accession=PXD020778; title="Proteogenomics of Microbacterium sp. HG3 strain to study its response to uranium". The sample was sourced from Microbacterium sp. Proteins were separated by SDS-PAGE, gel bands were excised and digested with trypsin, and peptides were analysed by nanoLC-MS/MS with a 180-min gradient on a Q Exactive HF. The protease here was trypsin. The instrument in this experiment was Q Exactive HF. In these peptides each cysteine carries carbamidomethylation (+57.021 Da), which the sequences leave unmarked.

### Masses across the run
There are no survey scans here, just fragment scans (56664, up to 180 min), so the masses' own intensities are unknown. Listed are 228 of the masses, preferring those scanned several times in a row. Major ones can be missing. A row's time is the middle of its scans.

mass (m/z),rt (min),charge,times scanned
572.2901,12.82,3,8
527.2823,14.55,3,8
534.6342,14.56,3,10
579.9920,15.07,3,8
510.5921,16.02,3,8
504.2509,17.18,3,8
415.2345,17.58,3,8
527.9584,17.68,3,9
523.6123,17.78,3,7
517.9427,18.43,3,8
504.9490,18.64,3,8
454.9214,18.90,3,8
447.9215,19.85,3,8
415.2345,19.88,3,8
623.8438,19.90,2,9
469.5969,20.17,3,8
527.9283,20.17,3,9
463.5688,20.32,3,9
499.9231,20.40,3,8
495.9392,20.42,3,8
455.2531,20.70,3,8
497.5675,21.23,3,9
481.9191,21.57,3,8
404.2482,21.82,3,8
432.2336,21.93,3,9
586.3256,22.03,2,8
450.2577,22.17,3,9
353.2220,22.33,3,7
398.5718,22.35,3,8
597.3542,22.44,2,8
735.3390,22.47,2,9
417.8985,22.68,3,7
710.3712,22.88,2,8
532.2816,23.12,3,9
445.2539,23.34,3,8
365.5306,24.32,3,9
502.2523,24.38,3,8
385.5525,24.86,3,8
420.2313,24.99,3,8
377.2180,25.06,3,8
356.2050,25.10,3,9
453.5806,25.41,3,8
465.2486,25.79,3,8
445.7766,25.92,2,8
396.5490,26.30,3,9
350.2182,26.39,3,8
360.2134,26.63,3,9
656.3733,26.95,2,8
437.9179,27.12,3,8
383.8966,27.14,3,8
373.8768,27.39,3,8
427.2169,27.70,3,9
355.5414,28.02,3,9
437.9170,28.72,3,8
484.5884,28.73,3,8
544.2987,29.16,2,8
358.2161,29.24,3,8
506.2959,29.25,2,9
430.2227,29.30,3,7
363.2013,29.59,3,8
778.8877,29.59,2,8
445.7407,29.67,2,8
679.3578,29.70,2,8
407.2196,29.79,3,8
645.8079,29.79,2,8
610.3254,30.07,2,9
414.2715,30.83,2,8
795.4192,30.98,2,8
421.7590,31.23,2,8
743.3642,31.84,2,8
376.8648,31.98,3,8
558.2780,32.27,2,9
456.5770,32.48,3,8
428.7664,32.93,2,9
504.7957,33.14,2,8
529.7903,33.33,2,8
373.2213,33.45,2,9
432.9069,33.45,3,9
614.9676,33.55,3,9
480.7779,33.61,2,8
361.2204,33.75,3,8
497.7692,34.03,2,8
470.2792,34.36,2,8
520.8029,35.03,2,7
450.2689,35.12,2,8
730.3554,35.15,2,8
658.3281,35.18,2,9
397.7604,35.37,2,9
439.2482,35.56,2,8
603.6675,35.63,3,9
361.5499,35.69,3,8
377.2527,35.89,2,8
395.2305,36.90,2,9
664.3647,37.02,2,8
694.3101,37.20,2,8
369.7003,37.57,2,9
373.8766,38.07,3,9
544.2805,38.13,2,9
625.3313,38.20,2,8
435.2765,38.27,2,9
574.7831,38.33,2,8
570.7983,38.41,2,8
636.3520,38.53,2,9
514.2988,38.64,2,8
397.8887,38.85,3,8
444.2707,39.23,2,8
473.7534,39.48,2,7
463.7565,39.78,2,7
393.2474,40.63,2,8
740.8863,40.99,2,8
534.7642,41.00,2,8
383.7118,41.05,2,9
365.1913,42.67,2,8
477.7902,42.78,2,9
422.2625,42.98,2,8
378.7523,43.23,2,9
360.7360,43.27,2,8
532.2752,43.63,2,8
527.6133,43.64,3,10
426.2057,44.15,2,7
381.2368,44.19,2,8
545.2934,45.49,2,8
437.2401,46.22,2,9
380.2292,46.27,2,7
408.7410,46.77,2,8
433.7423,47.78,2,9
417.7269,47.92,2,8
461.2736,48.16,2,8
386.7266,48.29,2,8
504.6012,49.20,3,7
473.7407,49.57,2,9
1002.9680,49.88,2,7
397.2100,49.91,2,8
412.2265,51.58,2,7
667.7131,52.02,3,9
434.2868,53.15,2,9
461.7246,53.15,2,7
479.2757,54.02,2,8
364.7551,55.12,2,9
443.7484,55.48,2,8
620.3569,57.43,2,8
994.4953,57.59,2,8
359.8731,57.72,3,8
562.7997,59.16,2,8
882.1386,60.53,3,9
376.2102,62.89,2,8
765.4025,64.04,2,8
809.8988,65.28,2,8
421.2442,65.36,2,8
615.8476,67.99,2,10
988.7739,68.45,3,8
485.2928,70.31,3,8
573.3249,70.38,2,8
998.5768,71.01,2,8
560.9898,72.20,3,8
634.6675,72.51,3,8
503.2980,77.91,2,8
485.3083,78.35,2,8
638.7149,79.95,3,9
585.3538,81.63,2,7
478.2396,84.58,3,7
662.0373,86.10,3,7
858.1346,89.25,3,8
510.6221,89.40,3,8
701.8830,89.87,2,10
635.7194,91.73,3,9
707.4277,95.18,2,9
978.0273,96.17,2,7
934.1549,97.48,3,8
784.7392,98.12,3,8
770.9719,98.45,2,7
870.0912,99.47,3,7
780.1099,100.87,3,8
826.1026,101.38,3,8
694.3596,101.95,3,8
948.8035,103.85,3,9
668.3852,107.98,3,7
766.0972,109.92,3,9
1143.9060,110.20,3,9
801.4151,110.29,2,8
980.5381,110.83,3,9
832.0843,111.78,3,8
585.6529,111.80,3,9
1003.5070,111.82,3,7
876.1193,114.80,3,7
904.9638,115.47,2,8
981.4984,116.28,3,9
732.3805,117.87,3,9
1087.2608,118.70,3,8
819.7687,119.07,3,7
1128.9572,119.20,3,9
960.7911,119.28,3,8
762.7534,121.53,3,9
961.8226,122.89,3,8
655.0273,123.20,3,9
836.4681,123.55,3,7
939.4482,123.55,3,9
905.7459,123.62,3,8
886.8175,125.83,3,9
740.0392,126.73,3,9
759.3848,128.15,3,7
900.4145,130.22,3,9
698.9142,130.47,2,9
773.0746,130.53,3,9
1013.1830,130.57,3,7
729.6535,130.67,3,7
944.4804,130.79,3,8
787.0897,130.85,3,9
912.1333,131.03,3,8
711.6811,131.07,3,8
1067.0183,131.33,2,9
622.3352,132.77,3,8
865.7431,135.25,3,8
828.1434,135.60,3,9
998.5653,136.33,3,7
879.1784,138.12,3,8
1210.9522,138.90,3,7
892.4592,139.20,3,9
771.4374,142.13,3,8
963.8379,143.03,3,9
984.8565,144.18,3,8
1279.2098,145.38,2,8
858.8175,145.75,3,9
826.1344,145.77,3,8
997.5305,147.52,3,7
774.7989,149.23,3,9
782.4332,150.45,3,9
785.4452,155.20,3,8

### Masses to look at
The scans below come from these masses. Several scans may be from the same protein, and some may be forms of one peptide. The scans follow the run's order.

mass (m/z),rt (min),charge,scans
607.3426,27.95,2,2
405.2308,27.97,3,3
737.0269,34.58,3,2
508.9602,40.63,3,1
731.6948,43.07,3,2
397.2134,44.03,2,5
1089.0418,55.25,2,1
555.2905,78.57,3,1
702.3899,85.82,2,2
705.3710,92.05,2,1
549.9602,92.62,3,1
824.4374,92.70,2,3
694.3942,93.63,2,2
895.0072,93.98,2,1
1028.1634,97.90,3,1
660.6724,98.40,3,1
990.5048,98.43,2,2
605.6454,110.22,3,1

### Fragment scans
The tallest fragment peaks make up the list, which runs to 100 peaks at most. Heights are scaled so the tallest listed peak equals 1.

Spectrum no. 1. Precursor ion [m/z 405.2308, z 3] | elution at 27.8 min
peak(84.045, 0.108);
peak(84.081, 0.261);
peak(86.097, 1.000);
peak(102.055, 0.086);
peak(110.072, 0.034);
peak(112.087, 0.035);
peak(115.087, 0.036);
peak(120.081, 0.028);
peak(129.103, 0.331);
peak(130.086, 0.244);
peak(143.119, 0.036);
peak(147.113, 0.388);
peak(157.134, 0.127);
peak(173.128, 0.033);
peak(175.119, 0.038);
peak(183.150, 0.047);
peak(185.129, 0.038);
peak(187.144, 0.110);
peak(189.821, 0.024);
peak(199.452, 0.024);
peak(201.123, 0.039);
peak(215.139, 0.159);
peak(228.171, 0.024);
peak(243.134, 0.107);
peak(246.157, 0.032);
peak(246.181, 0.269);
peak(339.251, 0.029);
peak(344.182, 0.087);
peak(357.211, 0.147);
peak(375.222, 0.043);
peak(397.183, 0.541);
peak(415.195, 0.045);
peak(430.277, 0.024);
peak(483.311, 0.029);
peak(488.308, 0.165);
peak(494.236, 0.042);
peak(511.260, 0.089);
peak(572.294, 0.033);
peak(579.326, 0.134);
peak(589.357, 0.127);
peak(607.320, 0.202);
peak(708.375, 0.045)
Best hit: EERPITLEVK (prob. 99%)
Fragment annotation:
  84.045 immonium E-18
  84.081 immonium K-17
  86.097 immonium L/I
  102.055 a1
  112.087 immonium R-17
  129.103 y1-18
  130.086 y1-17
  147.113 y1
  187.144 internal-IT-28
  215.139 internal-IT
  228.171 y2-18
  243.134 internal-LE
  246.181 y2
  344.182 internal-TLE
  357.211 y3-18
  375.222 y3
  397.183 b3-18
  415.195 b3
  488.308 y4
  494.236 b4-18
  589.357 y5
  607.320 b5-18
  708.375 b6-18

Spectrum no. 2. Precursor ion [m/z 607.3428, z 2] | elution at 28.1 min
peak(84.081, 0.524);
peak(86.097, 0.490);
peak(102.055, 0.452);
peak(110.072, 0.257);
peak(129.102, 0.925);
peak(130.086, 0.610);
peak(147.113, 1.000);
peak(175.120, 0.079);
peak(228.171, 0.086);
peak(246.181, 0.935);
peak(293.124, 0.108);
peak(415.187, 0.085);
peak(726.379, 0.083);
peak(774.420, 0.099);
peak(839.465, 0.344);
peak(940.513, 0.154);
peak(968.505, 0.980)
Best hit: EERPITLEVK (prob. 99%)
Fragment annotation:
  84.081 immonium K-17
  86.097 immonium L/I
  102.055 a1
  129.102 y1-18
  130.086 y1-17
  147.113 y1
  228.171 y2-18
  246.181 y2
  726.379 b6
  839.465 b7
  940.513 a8
  968.505 b8

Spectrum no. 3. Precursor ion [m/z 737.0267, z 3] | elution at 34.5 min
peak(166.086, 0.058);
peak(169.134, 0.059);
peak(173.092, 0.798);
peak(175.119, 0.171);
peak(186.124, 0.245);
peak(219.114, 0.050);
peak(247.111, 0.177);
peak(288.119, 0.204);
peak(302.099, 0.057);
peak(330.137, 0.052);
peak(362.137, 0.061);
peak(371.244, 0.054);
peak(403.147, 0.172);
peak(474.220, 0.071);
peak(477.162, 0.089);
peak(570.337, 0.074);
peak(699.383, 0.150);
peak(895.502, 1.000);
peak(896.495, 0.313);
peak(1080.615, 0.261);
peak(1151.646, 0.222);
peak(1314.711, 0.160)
Best hit: TADDVM[Oxidation]VM[Oxidation]YAGKPVEQAPVR (prob. 99%)
Fragment annotation:
  173.092 b2
  175.119 y1
  186.124 y3^2
  219.114 internal-VM[Oxidation]-28
  247.111 internal-VM[Oxidation]
  288.119 b3
  302.099 internal-ADD
  362.137 internal-DVM[Oxidation]
  371.244 y3
  403.147 b4
  477.162 internal-DDVM[Oxidation]
  570.337 y5
  699.383 y6
  895.502 y8
  1080.615 y10
  1151.646 y11
  1314.711 y12

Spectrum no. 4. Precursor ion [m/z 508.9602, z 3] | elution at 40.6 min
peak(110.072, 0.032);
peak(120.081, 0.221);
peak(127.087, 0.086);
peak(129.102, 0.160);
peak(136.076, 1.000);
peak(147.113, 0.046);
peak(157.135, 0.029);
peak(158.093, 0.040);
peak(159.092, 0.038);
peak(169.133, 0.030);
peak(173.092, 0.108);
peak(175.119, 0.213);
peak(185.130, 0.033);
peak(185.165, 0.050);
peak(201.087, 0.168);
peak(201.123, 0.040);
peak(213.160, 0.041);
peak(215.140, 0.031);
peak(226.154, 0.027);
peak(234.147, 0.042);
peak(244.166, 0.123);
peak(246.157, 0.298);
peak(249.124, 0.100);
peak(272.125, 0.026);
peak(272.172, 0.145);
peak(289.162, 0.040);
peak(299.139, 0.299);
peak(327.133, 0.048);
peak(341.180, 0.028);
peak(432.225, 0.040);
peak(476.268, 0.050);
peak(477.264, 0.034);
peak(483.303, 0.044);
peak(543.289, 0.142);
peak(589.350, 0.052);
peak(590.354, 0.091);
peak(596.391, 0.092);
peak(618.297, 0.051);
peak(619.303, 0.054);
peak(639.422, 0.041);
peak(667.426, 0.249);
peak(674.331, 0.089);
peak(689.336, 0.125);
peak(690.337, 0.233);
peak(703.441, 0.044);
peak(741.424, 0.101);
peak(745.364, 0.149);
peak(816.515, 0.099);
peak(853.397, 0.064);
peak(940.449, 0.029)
Best hit: QRVVIAIAMANNPK (prob. 99%)
Fragment annotation:
  129.102 y1-18
  147.113 y1
  226.154 y2-18
  244.166 y2
  341.180 y3-17
  483.303 b4
  543.289 y5
  596.391 b5
  667.426 b6
  674.331 y6
  745.364 y7

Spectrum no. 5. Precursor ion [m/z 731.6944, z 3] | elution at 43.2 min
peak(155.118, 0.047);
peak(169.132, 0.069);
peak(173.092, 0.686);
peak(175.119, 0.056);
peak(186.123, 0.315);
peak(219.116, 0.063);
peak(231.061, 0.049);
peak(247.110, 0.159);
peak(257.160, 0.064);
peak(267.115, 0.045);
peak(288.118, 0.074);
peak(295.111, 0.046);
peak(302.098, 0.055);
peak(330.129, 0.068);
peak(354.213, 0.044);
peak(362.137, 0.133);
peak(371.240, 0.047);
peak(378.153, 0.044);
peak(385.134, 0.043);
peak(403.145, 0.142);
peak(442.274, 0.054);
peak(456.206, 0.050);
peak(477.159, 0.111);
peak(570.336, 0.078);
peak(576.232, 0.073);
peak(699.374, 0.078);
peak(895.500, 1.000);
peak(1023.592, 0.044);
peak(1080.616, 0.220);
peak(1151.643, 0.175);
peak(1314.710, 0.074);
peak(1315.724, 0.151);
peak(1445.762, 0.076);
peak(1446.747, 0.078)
Compared with scan 3, this peptide measures about 16.00 Da lighter. Recurring here: scan 3's y3, y3^2, y5, y6, y8, y10, y11 and y12.
Best hit: TADDVM[Oxidation]VMYAGKPVEQAPVR (prob. 80%); else TADDVMVM[Oxidation]YAGKPVEQAPVR (prob. 20%)
Fragment annotation under the best match:
  173.092 b2
  175.119 y1
  186.123 y3^2
  219.116 internal-VM[Oxidation]-28
  231.061 internal-DD
  247.110 internal-VM[Oxidation]
  257.160 y2-17
  267.115 internal-MY-28
  288.118 b3
  295.111 internal-MY
  302.098 internal-ADD
  330.129 internal-DDV
  354.213 y3-17
  362.137 internal-DVM[Oxidation]
  371.240 y3
  378.153 internal-M[Oxidation]VM
  385.134 b4-18
  403.145 b4
  442.274 y4
  570.336 y5
  699.374 y6
  895.500 y8
  1023.592 y9
  1080.616 y10
  1151.643 y11
  1314.710 y12
  1445.762 y13

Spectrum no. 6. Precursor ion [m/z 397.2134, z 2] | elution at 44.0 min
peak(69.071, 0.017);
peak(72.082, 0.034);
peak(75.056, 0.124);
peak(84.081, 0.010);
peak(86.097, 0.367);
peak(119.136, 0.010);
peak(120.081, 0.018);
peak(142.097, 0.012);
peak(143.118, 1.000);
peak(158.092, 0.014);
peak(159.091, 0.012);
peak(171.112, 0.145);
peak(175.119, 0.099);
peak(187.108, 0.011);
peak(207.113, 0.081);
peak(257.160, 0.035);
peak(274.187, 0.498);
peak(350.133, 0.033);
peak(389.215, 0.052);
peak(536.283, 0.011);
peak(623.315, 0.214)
Best hit: GISFDVR (prob. 99%)
Fragment annotation:
  72.082 immonium V
  86.097 immonium L/I
  120.081 immonium F
  143.118 a2
  158.092 y1-17
  171.112 b2
  175.119 y1
  257.160 y2-17
  274.187 y2
  350.133 internal-SFD
  389.215 y3
  536.283 y4
  623.315 y5

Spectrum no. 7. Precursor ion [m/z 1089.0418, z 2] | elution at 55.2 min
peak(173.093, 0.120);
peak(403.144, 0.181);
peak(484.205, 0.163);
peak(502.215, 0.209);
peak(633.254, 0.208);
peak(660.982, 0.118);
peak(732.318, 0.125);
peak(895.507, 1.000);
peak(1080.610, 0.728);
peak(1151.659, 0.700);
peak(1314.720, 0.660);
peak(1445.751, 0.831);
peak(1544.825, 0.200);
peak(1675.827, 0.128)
Compared with scan 3, the neutral mass is about 31.99 Da lighter. The peaks in common include that scan's b2, b4, y8, y10, y11 and y12.
Best hit: TADDVMVMYAGKPVEQAPVR (prob. 90%)
Fragment annotation:
  173.093 b2
  403.144 b4
  484.205 b5-18
  502.215 b5
  633.254 b6
  732.318 b7
  895.507 y8
  1080.610 y10
  1151.659 y11
  1314.720 y12
  1445.751 y13
  1544.825 y14

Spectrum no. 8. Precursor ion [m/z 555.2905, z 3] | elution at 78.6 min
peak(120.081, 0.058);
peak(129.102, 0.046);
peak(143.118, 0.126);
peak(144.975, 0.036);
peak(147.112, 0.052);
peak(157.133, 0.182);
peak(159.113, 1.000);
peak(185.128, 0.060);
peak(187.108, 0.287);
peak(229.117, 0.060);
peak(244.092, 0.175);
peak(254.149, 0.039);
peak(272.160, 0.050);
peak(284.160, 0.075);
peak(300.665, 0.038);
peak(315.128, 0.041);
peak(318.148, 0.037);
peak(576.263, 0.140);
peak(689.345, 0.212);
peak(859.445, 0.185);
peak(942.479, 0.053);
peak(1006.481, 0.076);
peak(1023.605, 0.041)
Best hit: SVTSLAVM[Oxidation]GLLDENAK (prob. 90%)
Fragment annotation:
  129.102 y1-18
  147.112 y1
  157.133 internal-LA-28
  159.113 a2
  185.128 internal-LA
  187.108 b2
  229.117 internal-LD
  244.092 internal-EN
  254.149 internal-SLA-18
  272.160 internal-SLA
  315.128 internal-ENA
  318.148 internal-AVM[Oxidation]
  576.263 y5
  689.345 y6
  859.445 y8
  1006.481 y9

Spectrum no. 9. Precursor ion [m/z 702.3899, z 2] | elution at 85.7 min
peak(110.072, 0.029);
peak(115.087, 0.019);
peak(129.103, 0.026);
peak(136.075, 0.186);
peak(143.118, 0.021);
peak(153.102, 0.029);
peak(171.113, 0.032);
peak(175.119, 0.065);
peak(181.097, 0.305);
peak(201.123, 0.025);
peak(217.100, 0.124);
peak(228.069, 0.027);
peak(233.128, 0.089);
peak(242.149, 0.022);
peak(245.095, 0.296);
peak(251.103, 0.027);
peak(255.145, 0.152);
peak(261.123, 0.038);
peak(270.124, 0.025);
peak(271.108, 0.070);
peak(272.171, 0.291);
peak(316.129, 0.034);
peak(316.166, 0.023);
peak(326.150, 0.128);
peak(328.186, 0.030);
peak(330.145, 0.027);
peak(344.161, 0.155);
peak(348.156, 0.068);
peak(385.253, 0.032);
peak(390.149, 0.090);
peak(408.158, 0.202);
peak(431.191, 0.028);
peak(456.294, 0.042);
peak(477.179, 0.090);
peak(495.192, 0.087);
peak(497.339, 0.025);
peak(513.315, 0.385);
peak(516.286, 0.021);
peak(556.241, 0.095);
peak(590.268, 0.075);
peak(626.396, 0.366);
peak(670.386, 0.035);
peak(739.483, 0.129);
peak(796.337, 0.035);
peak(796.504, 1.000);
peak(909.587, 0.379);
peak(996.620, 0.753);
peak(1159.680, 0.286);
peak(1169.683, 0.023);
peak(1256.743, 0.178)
Best hit: M[Oxidation]PYSIGLLGAIPR (prob. 99%)
Fragment annotation:
  136.075 immonium Y
  143.118 internal-IG-28
  171.113 internal-IG
  175.119 y1
  181.097 b2-64
  201.123 internal-SI
  217.100 a2
  233.128 internal-PY-28
  242.149 internal-LGA
  245.095 b2
  251.103 internal-YS
  255.145 y2-17
  261.123 internal-PY
  272.171 y2
  330.145 internal-PYS-18
  344.161 b3-64
  348.156 internal-PYS
  385.253 y3
  390.149 b3-18
  408.158 b3
  431.191 b4-64
  456.294 y4
  477.179 b4-18
  495.192 b4
  513.315 y5
  590.268 b5-18
  626.396 y6
  670.386 precursor-64^2
  739.483 y7
  796.504 y8
  909.587 y9
  996.620 y10
  1159.680 y11
  1256.743 y12

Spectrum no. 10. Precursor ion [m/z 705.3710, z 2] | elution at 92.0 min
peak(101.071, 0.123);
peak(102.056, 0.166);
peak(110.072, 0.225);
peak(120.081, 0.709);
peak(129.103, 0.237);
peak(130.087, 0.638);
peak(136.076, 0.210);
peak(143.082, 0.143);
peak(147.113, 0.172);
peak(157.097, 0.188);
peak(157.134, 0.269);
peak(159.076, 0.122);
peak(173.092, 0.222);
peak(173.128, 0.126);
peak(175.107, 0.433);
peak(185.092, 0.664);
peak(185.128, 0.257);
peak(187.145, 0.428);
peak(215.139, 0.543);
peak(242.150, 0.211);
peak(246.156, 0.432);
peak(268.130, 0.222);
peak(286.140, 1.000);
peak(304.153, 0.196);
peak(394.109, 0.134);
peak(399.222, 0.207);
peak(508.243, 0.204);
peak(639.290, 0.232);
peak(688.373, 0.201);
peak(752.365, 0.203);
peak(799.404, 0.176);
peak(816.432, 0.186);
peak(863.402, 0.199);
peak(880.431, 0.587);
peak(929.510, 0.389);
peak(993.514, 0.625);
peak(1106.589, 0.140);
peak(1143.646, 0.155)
Best hit: TTTLLQIMDM[Oxidation]VK (prob. 90%); else TTTLLQIM[Oxidation]DMVK (prob. 5%)
Fragment annotation under the best match:
  101.071 immonium Q
  129.103 y1-18
  130.087 y1-17
  147.113 y1
  175.107 a2
  185.092 b2-18
  187.145 internal-TL-28
  215.139 internal-TL
  242.150 internal-LQ
  286.140 b3-18
  304.153 b3
  394.109 internal-MDM[Oxidation]
  399.222 b4-18
  508.243 y4
  639.290 y5
  688.373 y6-64
  752.365 y6
  816.432 y7-64
  863.402 y7-17
  880.431 y7
  929.510 y8-64
  993.514 y8
  1106.589 y9
  1143.646 y10-64

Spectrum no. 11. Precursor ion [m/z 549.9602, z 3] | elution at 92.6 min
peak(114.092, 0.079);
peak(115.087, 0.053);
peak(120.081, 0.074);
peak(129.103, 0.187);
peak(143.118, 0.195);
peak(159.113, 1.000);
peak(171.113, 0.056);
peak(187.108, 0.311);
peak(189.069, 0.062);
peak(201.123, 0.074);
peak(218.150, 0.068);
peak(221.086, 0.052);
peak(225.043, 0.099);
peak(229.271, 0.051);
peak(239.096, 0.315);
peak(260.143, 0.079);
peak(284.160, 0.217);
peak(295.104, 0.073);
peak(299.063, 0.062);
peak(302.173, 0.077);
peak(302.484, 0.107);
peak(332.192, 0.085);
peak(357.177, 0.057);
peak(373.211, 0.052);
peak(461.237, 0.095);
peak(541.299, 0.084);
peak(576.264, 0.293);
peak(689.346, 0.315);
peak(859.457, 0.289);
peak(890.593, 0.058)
Relative to scan 8, this peptide measures about 15.99 Da lighter. Recurring here: that scan's b2, y5, y6 and y8.
Best hit: SVTSLAVMGLLDENAK (prob. 90%)
Fragment annotation:
  129.103 y1-18
  143.118 internal-AV-28
  159.113 a2
  171.113 internal-AV
  187.108 b2
  189.069 internal-MG
  201.123 y2-17
  218.150 y2
  284.160 internal-TSL-18
  302.173 internal-TSL
  332.192 y3
  357.177 b4-18
  373.211 internal-TSLA
  461.237 y4
  541.299 b6-18
  576.264 y5
  689.346 y6
  859.457 y8

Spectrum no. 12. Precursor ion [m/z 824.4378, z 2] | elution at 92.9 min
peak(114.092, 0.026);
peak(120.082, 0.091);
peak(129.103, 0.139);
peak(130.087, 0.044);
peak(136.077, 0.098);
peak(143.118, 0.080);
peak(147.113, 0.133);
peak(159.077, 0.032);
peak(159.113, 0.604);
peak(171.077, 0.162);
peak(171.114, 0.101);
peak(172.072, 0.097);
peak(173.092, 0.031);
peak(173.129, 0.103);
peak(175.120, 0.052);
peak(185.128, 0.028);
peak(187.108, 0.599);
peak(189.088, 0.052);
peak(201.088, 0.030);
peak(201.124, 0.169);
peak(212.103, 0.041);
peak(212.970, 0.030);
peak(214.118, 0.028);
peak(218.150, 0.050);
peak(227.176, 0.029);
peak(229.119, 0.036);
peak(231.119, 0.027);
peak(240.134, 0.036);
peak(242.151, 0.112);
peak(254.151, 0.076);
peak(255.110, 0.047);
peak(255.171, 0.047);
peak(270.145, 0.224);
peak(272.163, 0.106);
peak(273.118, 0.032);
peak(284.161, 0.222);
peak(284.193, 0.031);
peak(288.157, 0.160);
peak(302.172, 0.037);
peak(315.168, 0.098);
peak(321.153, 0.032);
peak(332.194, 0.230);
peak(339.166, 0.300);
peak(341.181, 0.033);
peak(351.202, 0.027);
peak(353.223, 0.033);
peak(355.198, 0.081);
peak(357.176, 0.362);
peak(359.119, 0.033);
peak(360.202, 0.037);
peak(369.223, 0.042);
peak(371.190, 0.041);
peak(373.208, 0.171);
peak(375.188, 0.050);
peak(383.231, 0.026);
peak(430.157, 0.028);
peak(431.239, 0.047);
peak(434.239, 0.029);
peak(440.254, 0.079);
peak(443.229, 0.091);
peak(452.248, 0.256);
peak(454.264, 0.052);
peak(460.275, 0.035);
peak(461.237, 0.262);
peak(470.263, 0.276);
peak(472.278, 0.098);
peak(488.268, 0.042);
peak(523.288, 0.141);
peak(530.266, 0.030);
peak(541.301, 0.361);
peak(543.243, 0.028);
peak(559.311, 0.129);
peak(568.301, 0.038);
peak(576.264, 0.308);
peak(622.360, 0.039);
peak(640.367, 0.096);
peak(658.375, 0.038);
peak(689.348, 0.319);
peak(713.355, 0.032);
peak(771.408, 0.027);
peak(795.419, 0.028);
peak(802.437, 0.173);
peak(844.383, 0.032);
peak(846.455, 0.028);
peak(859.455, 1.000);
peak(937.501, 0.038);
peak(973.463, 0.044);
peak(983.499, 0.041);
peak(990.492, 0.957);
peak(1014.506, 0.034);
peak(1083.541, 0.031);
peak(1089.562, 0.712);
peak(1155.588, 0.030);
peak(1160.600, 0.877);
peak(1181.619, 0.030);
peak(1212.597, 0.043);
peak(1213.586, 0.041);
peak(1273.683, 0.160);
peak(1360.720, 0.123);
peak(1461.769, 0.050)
The same neutral mass as scan 11, in a different charge state and at about the same time. Shared peaks include that scan's b2, y2, y3, y4, y5, y6 and y8.
Best hit: SVTSLAVMGLLDENAK (prob. 99%)
Fragment annotation:
  129.103 y1-18
  130.087 y1-17
  143.118 internal-AV-28
  147.113 y1
  159.113 a2
  171.077 internal-TS-18
  171.114 internal-AV
  185.128 internal-LA
  187.108 b2
  189.088 internal-TS
  201.124 y2-17
  218.150 y2
  227.176 internal-LL
  229.119 internal-LD
  231.119 internal-VM
  254.151 internal-SLA-18
  270.145 b3-18
  272.163 internal-SLA
  284.161 internal-TSL-18
  288.157 b3
  302.172 internal-TSL
  315.168 y3-17
  332.194 y3
  357.176 b4-18
  359.119 internal-DEN
  373.208 internal-TSLA
  375.188 b4
  430.157 internal-DENA
  443.229 y4-18
  460.275 a5
  461.237 y4
  470.263 b5-18
  488.268 b5
  541.301 b6-18
  559.311 b6
  576.264 y5
  640.367 b7-18
  658.375 b7
  689.348 y6
  771.408 b8-18
  802.437 y7
  859.455 y8
  973.463 y9-17
  990.492 y9
  1089.562 y10
  1160.600 y11
  1273.683 y12
  1360.720 y13
  1461.769 y14

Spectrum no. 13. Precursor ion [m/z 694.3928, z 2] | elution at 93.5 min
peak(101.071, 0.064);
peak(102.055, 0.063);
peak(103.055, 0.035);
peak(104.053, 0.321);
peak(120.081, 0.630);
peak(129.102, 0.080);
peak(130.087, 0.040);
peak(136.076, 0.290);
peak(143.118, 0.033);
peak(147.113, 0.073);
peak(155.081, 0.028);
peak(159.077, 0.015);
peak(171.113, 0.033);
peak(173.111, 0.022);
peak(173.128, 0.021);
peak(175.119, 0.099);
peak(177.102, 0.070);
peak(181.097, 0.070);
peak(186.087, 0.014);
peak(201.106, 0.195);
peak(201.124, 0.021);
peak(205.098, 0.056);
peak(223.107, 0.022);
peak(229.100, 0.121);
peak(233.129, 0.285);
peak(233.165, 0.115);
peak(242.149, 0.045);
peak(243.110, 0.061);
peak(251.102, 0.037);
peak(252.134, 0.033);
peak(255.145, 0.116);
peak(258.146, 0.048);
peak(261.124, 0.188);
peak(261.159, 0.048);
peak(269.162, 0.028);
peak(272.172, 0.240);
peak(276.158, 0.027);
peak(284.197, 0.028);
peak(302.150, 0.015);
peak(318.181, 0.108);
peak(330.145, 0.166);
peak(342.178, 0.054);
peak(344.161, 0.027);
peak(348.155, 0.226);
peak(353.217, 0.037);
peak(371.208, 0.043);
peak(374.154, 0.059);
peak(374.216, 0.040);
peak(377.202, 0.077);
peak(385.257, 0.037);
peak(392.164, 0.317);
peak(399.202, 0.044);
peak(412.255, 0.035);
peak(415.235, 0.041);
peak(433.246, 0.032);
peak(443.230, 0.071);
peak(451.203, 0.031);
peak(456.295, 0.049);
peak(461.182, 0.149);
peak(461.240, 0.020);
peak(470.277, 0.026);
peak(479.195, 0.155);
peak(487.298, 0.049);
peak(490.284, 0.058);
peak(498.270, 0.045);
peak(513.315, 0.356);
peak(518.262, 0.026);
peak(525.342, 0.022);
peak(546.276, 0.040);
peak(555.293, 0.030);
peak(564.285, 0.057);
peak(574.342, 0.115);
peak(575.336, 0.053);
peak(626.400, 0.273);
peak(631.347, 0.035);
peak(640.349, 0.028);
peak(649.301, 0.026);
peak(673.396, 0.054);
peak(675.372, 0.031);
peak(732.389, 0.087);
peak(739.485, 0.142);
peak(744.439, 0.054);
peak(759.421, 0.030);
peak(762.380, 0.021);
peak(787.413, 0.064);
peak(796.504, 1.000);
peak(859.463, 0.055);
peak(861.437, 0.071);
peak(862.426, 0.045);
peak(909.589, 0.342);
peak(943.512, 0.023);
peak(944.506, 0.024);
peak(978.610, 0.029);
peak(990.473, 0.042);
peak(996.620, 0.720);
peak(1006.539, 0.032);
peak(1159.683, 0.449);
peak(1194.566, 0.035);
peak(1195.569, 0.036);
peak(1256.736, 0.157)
Against scan 9, this peptide measures about 15.99 Da lighter. The peaks in common include scan 9's y5, y6, y7, y8, y9, y10, y11 and y12. Moved by the same mass: that scan's b2 to 229.100, b3 to 392.164, b4 to 479.195.
Best hit: MPYSIGLLGAIPR (prob. 99%)
Fragment annotation:
  104.053 immonium M
  136.076 immonium Y
  143.118 internal-IG-28
  171.113 internal-IG
  173.128 internal-SI-28
  175.119 y1
  201.106 a2
  201.124 internal-SI
  223.107 internal-YS-28
  229.100 b2
  233.129 internal-PY-28
  242.149 internal-LGA
  251.102 internal-YS
  255.145 y2-17
  258.146 internal-SIG
  261.124 internal-PY
  272.172 y2
  284.197 internal-IGL
  330.145 internal-PYS-18
  348.155 internal-PYS
  374.154 b3-18
  385.257 y3
  392.164 b3
  451.203 a4
  456.295 y4
  461.182 b4-18
  461.240 internal-PYSI
  479.195 b4
  513.315 y5
  518.262 internal-PYSIG
  626.400 y6
  631.347 internal-PYSIGL
  649.301 b6
  739.485 y7
  762.380 b7
  796.504 y8
  909.589 y9
  978.610 y10-18
  996.620 y10
  1159.683 y11
  1256.736 y12
Probable second peptide in the scan: LFGAPPGFVGFEEGGQLTEK [z=3] - y1 147.113, b2 261.159, y2 276.158, b3 318.181, y3 377.202, y4 490.284, b7 640.349, y6 675.372, y7 732.389, b8 787.413, y8 861.437, y9 990.473, y11 1194.566

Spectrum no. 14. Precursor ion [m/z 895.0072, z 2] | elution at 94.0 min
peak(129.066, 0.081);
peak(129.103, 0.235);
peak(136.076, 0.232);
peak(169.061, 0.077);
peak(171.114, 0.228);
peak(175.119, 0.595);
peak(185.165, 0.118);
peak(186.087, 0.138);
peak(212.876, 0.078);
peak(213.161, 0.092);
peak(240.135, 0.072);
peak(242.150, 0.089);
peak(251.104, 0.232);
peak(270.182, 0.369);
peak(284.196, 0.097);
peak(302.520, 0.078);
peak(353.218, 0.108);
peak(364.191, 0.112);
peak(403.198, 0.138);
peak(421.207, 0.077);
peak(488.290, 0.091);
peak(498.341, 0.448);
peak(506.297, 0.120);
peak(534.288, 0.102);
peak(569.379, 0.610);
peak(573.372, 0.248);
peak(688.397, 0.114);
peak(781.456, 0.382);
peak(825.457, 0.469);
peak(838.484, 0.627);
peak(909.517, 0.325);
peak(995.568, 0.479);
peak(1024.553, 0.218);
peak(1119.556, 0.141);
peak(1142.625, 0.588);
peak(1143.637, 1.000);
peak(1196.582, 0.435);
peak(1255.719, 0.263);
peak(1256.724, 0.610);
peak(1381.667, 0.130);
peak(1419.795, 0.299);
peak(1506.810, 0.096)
Best hit: LGLSYLFVAHDLSVVR (prob. 50%); else LGISYLFVAHDLSVVR (prob. 50%)
Fragment annotation under the best match:
  136.076 immonium Y
  171.114 b2
  175.119 y1
  284.196 b3
  353.218 b4-18
  421.207 internal-GLSY
  506.297 a5
  534.288 b5
  573.372 y5
  688.397 y6
  825.457 y7
  995.568 y9
  1142.625 y10
  1255.719 y11
Probable second peptide in the scan: LVGLQMYDAQIAGQGDDAGPDAPLIR [z=3] - b2 213.161, b3 270.182, y4 498.341, y5 569.379, y7 781.456, y8 838.484, y9 909.517, b10 1119.556, y14 1381.667

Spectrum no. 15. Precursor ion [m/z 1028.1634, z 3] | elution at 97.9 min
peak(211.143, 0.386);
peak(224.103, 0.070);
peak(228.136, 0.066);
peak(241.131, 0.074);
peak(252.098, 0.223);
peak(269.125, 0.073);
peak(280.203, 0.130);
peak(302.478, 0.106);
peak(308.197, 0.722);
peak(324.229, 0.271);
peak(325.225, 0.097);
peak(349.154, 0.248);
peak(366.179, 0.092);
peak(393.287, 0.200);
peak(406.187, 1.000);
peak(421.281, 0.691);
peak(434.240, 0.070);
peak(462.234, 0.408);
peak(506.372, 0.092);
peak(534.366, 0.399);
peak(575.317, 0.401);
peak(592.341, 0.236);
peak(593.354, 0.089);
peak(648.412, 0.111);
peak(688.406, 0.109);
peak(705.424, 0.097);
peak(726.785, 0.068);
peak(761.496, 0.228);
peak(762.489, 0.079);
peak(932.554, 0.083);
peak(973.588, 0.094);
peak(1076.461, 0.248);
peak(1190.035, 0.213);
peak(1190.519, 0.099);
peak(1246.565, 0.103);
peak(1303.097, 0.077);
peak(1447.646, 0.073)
Best hit: GNPPLLINLPDACPFADRCPIVMDACR (prob. 60%)
Fragment annotation:
  241.131 a3
  252.098 b3-17
  269.125 b3
  308.197 internal-PPL
  324.229 internal-PLL
  349.154 b4-17
  366.179 b4
  406.187 y3
  421.281 internal-PPLL
  462.234 b5-17
  534.366 internal-PPLLI
  575.317 b6-17
  592.341 b6
  648.412 internal-PPLLIN
  688.406 b7-17
  705.424 b7
  932.554 b9

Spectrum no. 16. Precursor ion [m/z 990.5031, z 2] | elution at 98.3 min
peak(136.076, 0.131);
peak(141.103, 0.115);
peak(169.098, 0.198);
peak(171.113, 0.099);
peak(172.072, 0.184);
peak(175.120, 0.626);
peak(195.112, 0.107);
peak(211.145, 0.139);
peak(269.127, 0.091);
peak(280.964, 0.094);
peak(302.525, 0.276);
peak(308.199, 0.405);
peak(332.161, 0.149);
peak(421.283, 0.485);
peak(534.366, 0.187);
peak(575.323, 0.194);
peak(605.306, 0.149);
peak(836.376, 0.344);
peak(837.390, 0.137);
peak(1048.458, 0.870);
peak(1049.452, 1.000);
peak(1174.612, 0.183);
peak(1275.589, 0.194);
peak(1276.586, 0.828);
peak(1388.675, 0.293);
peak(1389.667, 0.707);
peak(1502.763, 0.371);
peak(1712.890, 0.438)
Best hit: GNPPLLINLPDACPFADR (prob. 90%)
Fragment annotation:
  172.072 b2
  175.120 y1
  269.127 b3
  308.199 internal-PPL
  421.283 internal-PPLL
  534.366 internal-PPLLI
  575.323 b6-17
  605.306 y5
  836.376 y7
  1048.458 y9
  1049.452 y9 M+1
  1275.589 y11
  1388.675 y12

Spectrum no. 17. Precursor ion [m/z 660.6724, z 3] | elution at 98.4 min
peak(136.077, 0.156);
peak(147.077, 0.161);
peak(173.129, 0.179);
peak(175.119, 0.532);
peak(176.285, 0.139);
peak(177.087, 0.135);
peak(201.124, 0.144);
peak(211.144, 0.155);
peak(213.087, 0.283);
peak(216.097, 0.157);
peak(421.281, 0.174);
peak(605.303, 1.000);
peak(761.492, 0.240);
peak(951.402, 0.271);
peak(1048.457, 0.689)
Same neutral mass as scan 16, at another charge and at about the same time. Shared peaks include that scan's y1, y5 and y9.
Best hit: GNPPLLINLPDACPFADR (prob. 60%)
Fragment annotation:
  175.119 y1
  211.144 internal-PL
  213.087 internal-PD
  421.281 internal-PPLL
  605.303 y5
  951.402 y8
  1048.457 y9

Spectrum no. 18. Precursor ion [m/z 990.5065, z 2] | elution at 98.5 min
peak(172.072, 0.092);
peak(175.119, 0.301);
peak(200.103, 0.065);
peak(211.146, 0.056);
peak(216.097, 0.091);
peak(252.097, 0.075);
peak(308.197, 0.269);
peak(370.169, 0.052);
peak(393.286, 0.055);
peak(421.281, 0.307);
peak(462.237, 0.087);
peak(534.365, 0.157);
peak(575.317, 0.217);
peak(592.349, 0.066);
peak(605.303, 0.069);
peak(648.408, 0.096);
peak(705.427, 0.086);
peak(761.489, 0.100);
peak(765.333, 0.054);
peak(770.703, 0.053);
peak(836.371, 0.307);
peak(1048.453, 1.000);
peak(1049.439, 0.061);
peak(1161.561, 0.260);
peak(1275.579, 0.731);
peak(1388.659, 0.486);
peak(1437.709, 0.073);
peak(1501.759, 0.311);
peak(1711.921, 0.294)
Same precursor as scan 16 and at about the same time. Recurring here: that scan's b2, y1, y5, y7, y9, y11 and y12.
Best hit: GNPPLLINLPDACPFADR (prob. 99%)
Fragment annotation:
  172.072 b2
  175.119 y1
  211.146 internal-PL
  252.097 b3-17
  308.197 internal-PPL
  421.281 internal-PPLL
  462.237 b5-17
  534.365 internal-PPLLI
  575.317 b6-17
  592.349 b6
  605.303 y5
  648.408 internal-PPLLIN
  705.427 b7
  765.333 y6
  836.371 y7
  1048.453 y9
  1275.579 y11
  1388.659 y12
  1501.759 y13

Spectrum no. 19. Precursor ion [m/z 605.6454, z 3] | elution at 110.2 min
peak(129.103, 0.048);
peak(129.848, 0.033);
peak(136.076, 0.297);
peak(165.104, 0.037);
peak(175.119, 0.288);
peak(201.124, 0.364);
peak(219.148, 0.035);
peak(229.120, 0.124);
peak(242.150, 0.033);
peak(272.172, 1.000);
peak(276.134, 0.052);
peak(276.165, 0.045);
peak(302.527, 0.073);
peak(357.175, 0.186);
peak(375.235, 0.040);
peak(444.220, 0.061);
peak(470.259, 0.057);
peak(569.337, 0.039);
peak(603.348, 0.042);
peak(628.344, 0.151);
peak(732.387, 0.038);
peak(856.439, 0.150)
Best hit: DIQIVFQDPMGALDPR (prob. 90%)
Fragment annotation:
  175.119 y1
  201.124 a2
  229.120 b2
  242.150 internal-IQ
  272.172 y2
  276.134 internal-FQ
  357.175 b3
  470.259 b4
  569.337 b5
  628.344 y6
  856.439 y8

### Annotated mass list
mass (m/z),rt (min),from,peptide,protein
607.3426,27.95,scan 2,EERPITLEVK,oppD
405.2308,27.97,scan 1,EERPITLEVK,oppD
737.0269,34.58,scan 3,TADDVM[Oxidation]VM[Oxidation]YAGKPVEQAPVR,oppD
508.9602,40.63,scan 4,QRVVIAIAMANNPK,oppD
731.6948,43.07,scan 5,TADDVM[Oxidation]VMYAGKPVEQAPVR (site uncertain),oppD
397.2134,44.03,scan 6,GISFDVR,oppD
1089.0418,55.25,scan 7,TADDVMVMYAGKPVEQAPVR,oppD
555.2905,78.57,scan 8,SVTSLAVM[Oxidation]GLLDENAK,oppD
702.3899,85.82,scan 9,M[Oxidation]PYSIGLLGAIPR,oppD
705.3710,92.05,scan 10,TTTLLQIMDM[Oxidation]VK (site uncertain),oppD
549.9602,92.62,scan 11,SVTSLAVMGLLDENAK,oppD
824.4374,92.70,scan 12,SVTSLAVMGLLDENAK,oppD
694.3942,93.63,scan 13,MPYSIGLLGAIPR,oppD
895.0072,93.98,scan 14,LGLSYLFVAHDLSVVR (I or L uncertain),a variant or close relative of oppD
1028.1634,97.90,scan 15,GNPPLLINLPDACPFADRCPIVMDACR (uncertain),"a variant or close relative of oppD, if the peptide is right"
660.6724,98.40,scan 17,GNPPLLINLPDACPFADR (uncertain),"a variant or close relative of oppD, if the peptide is right"
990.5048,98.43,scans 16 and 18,GNPPLLINLPDACPFADR,a variant or close relative of oppD
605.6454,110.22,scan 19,DIQIVFQDPMGALDPR,oppD

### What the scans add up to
- Scans 1, 2, 3, 4, 5, 6, 7, 8, 9, 10, 11, 12, 13, 14, 16, 18 and 19: 10 peptides of Oligopeptide ABC transporter ATP-binding protein OppF (oppD, A0A4Y4B348, Microbacterium maritypicum) or of its close relatives. Scans 15 and 17 may belong here too.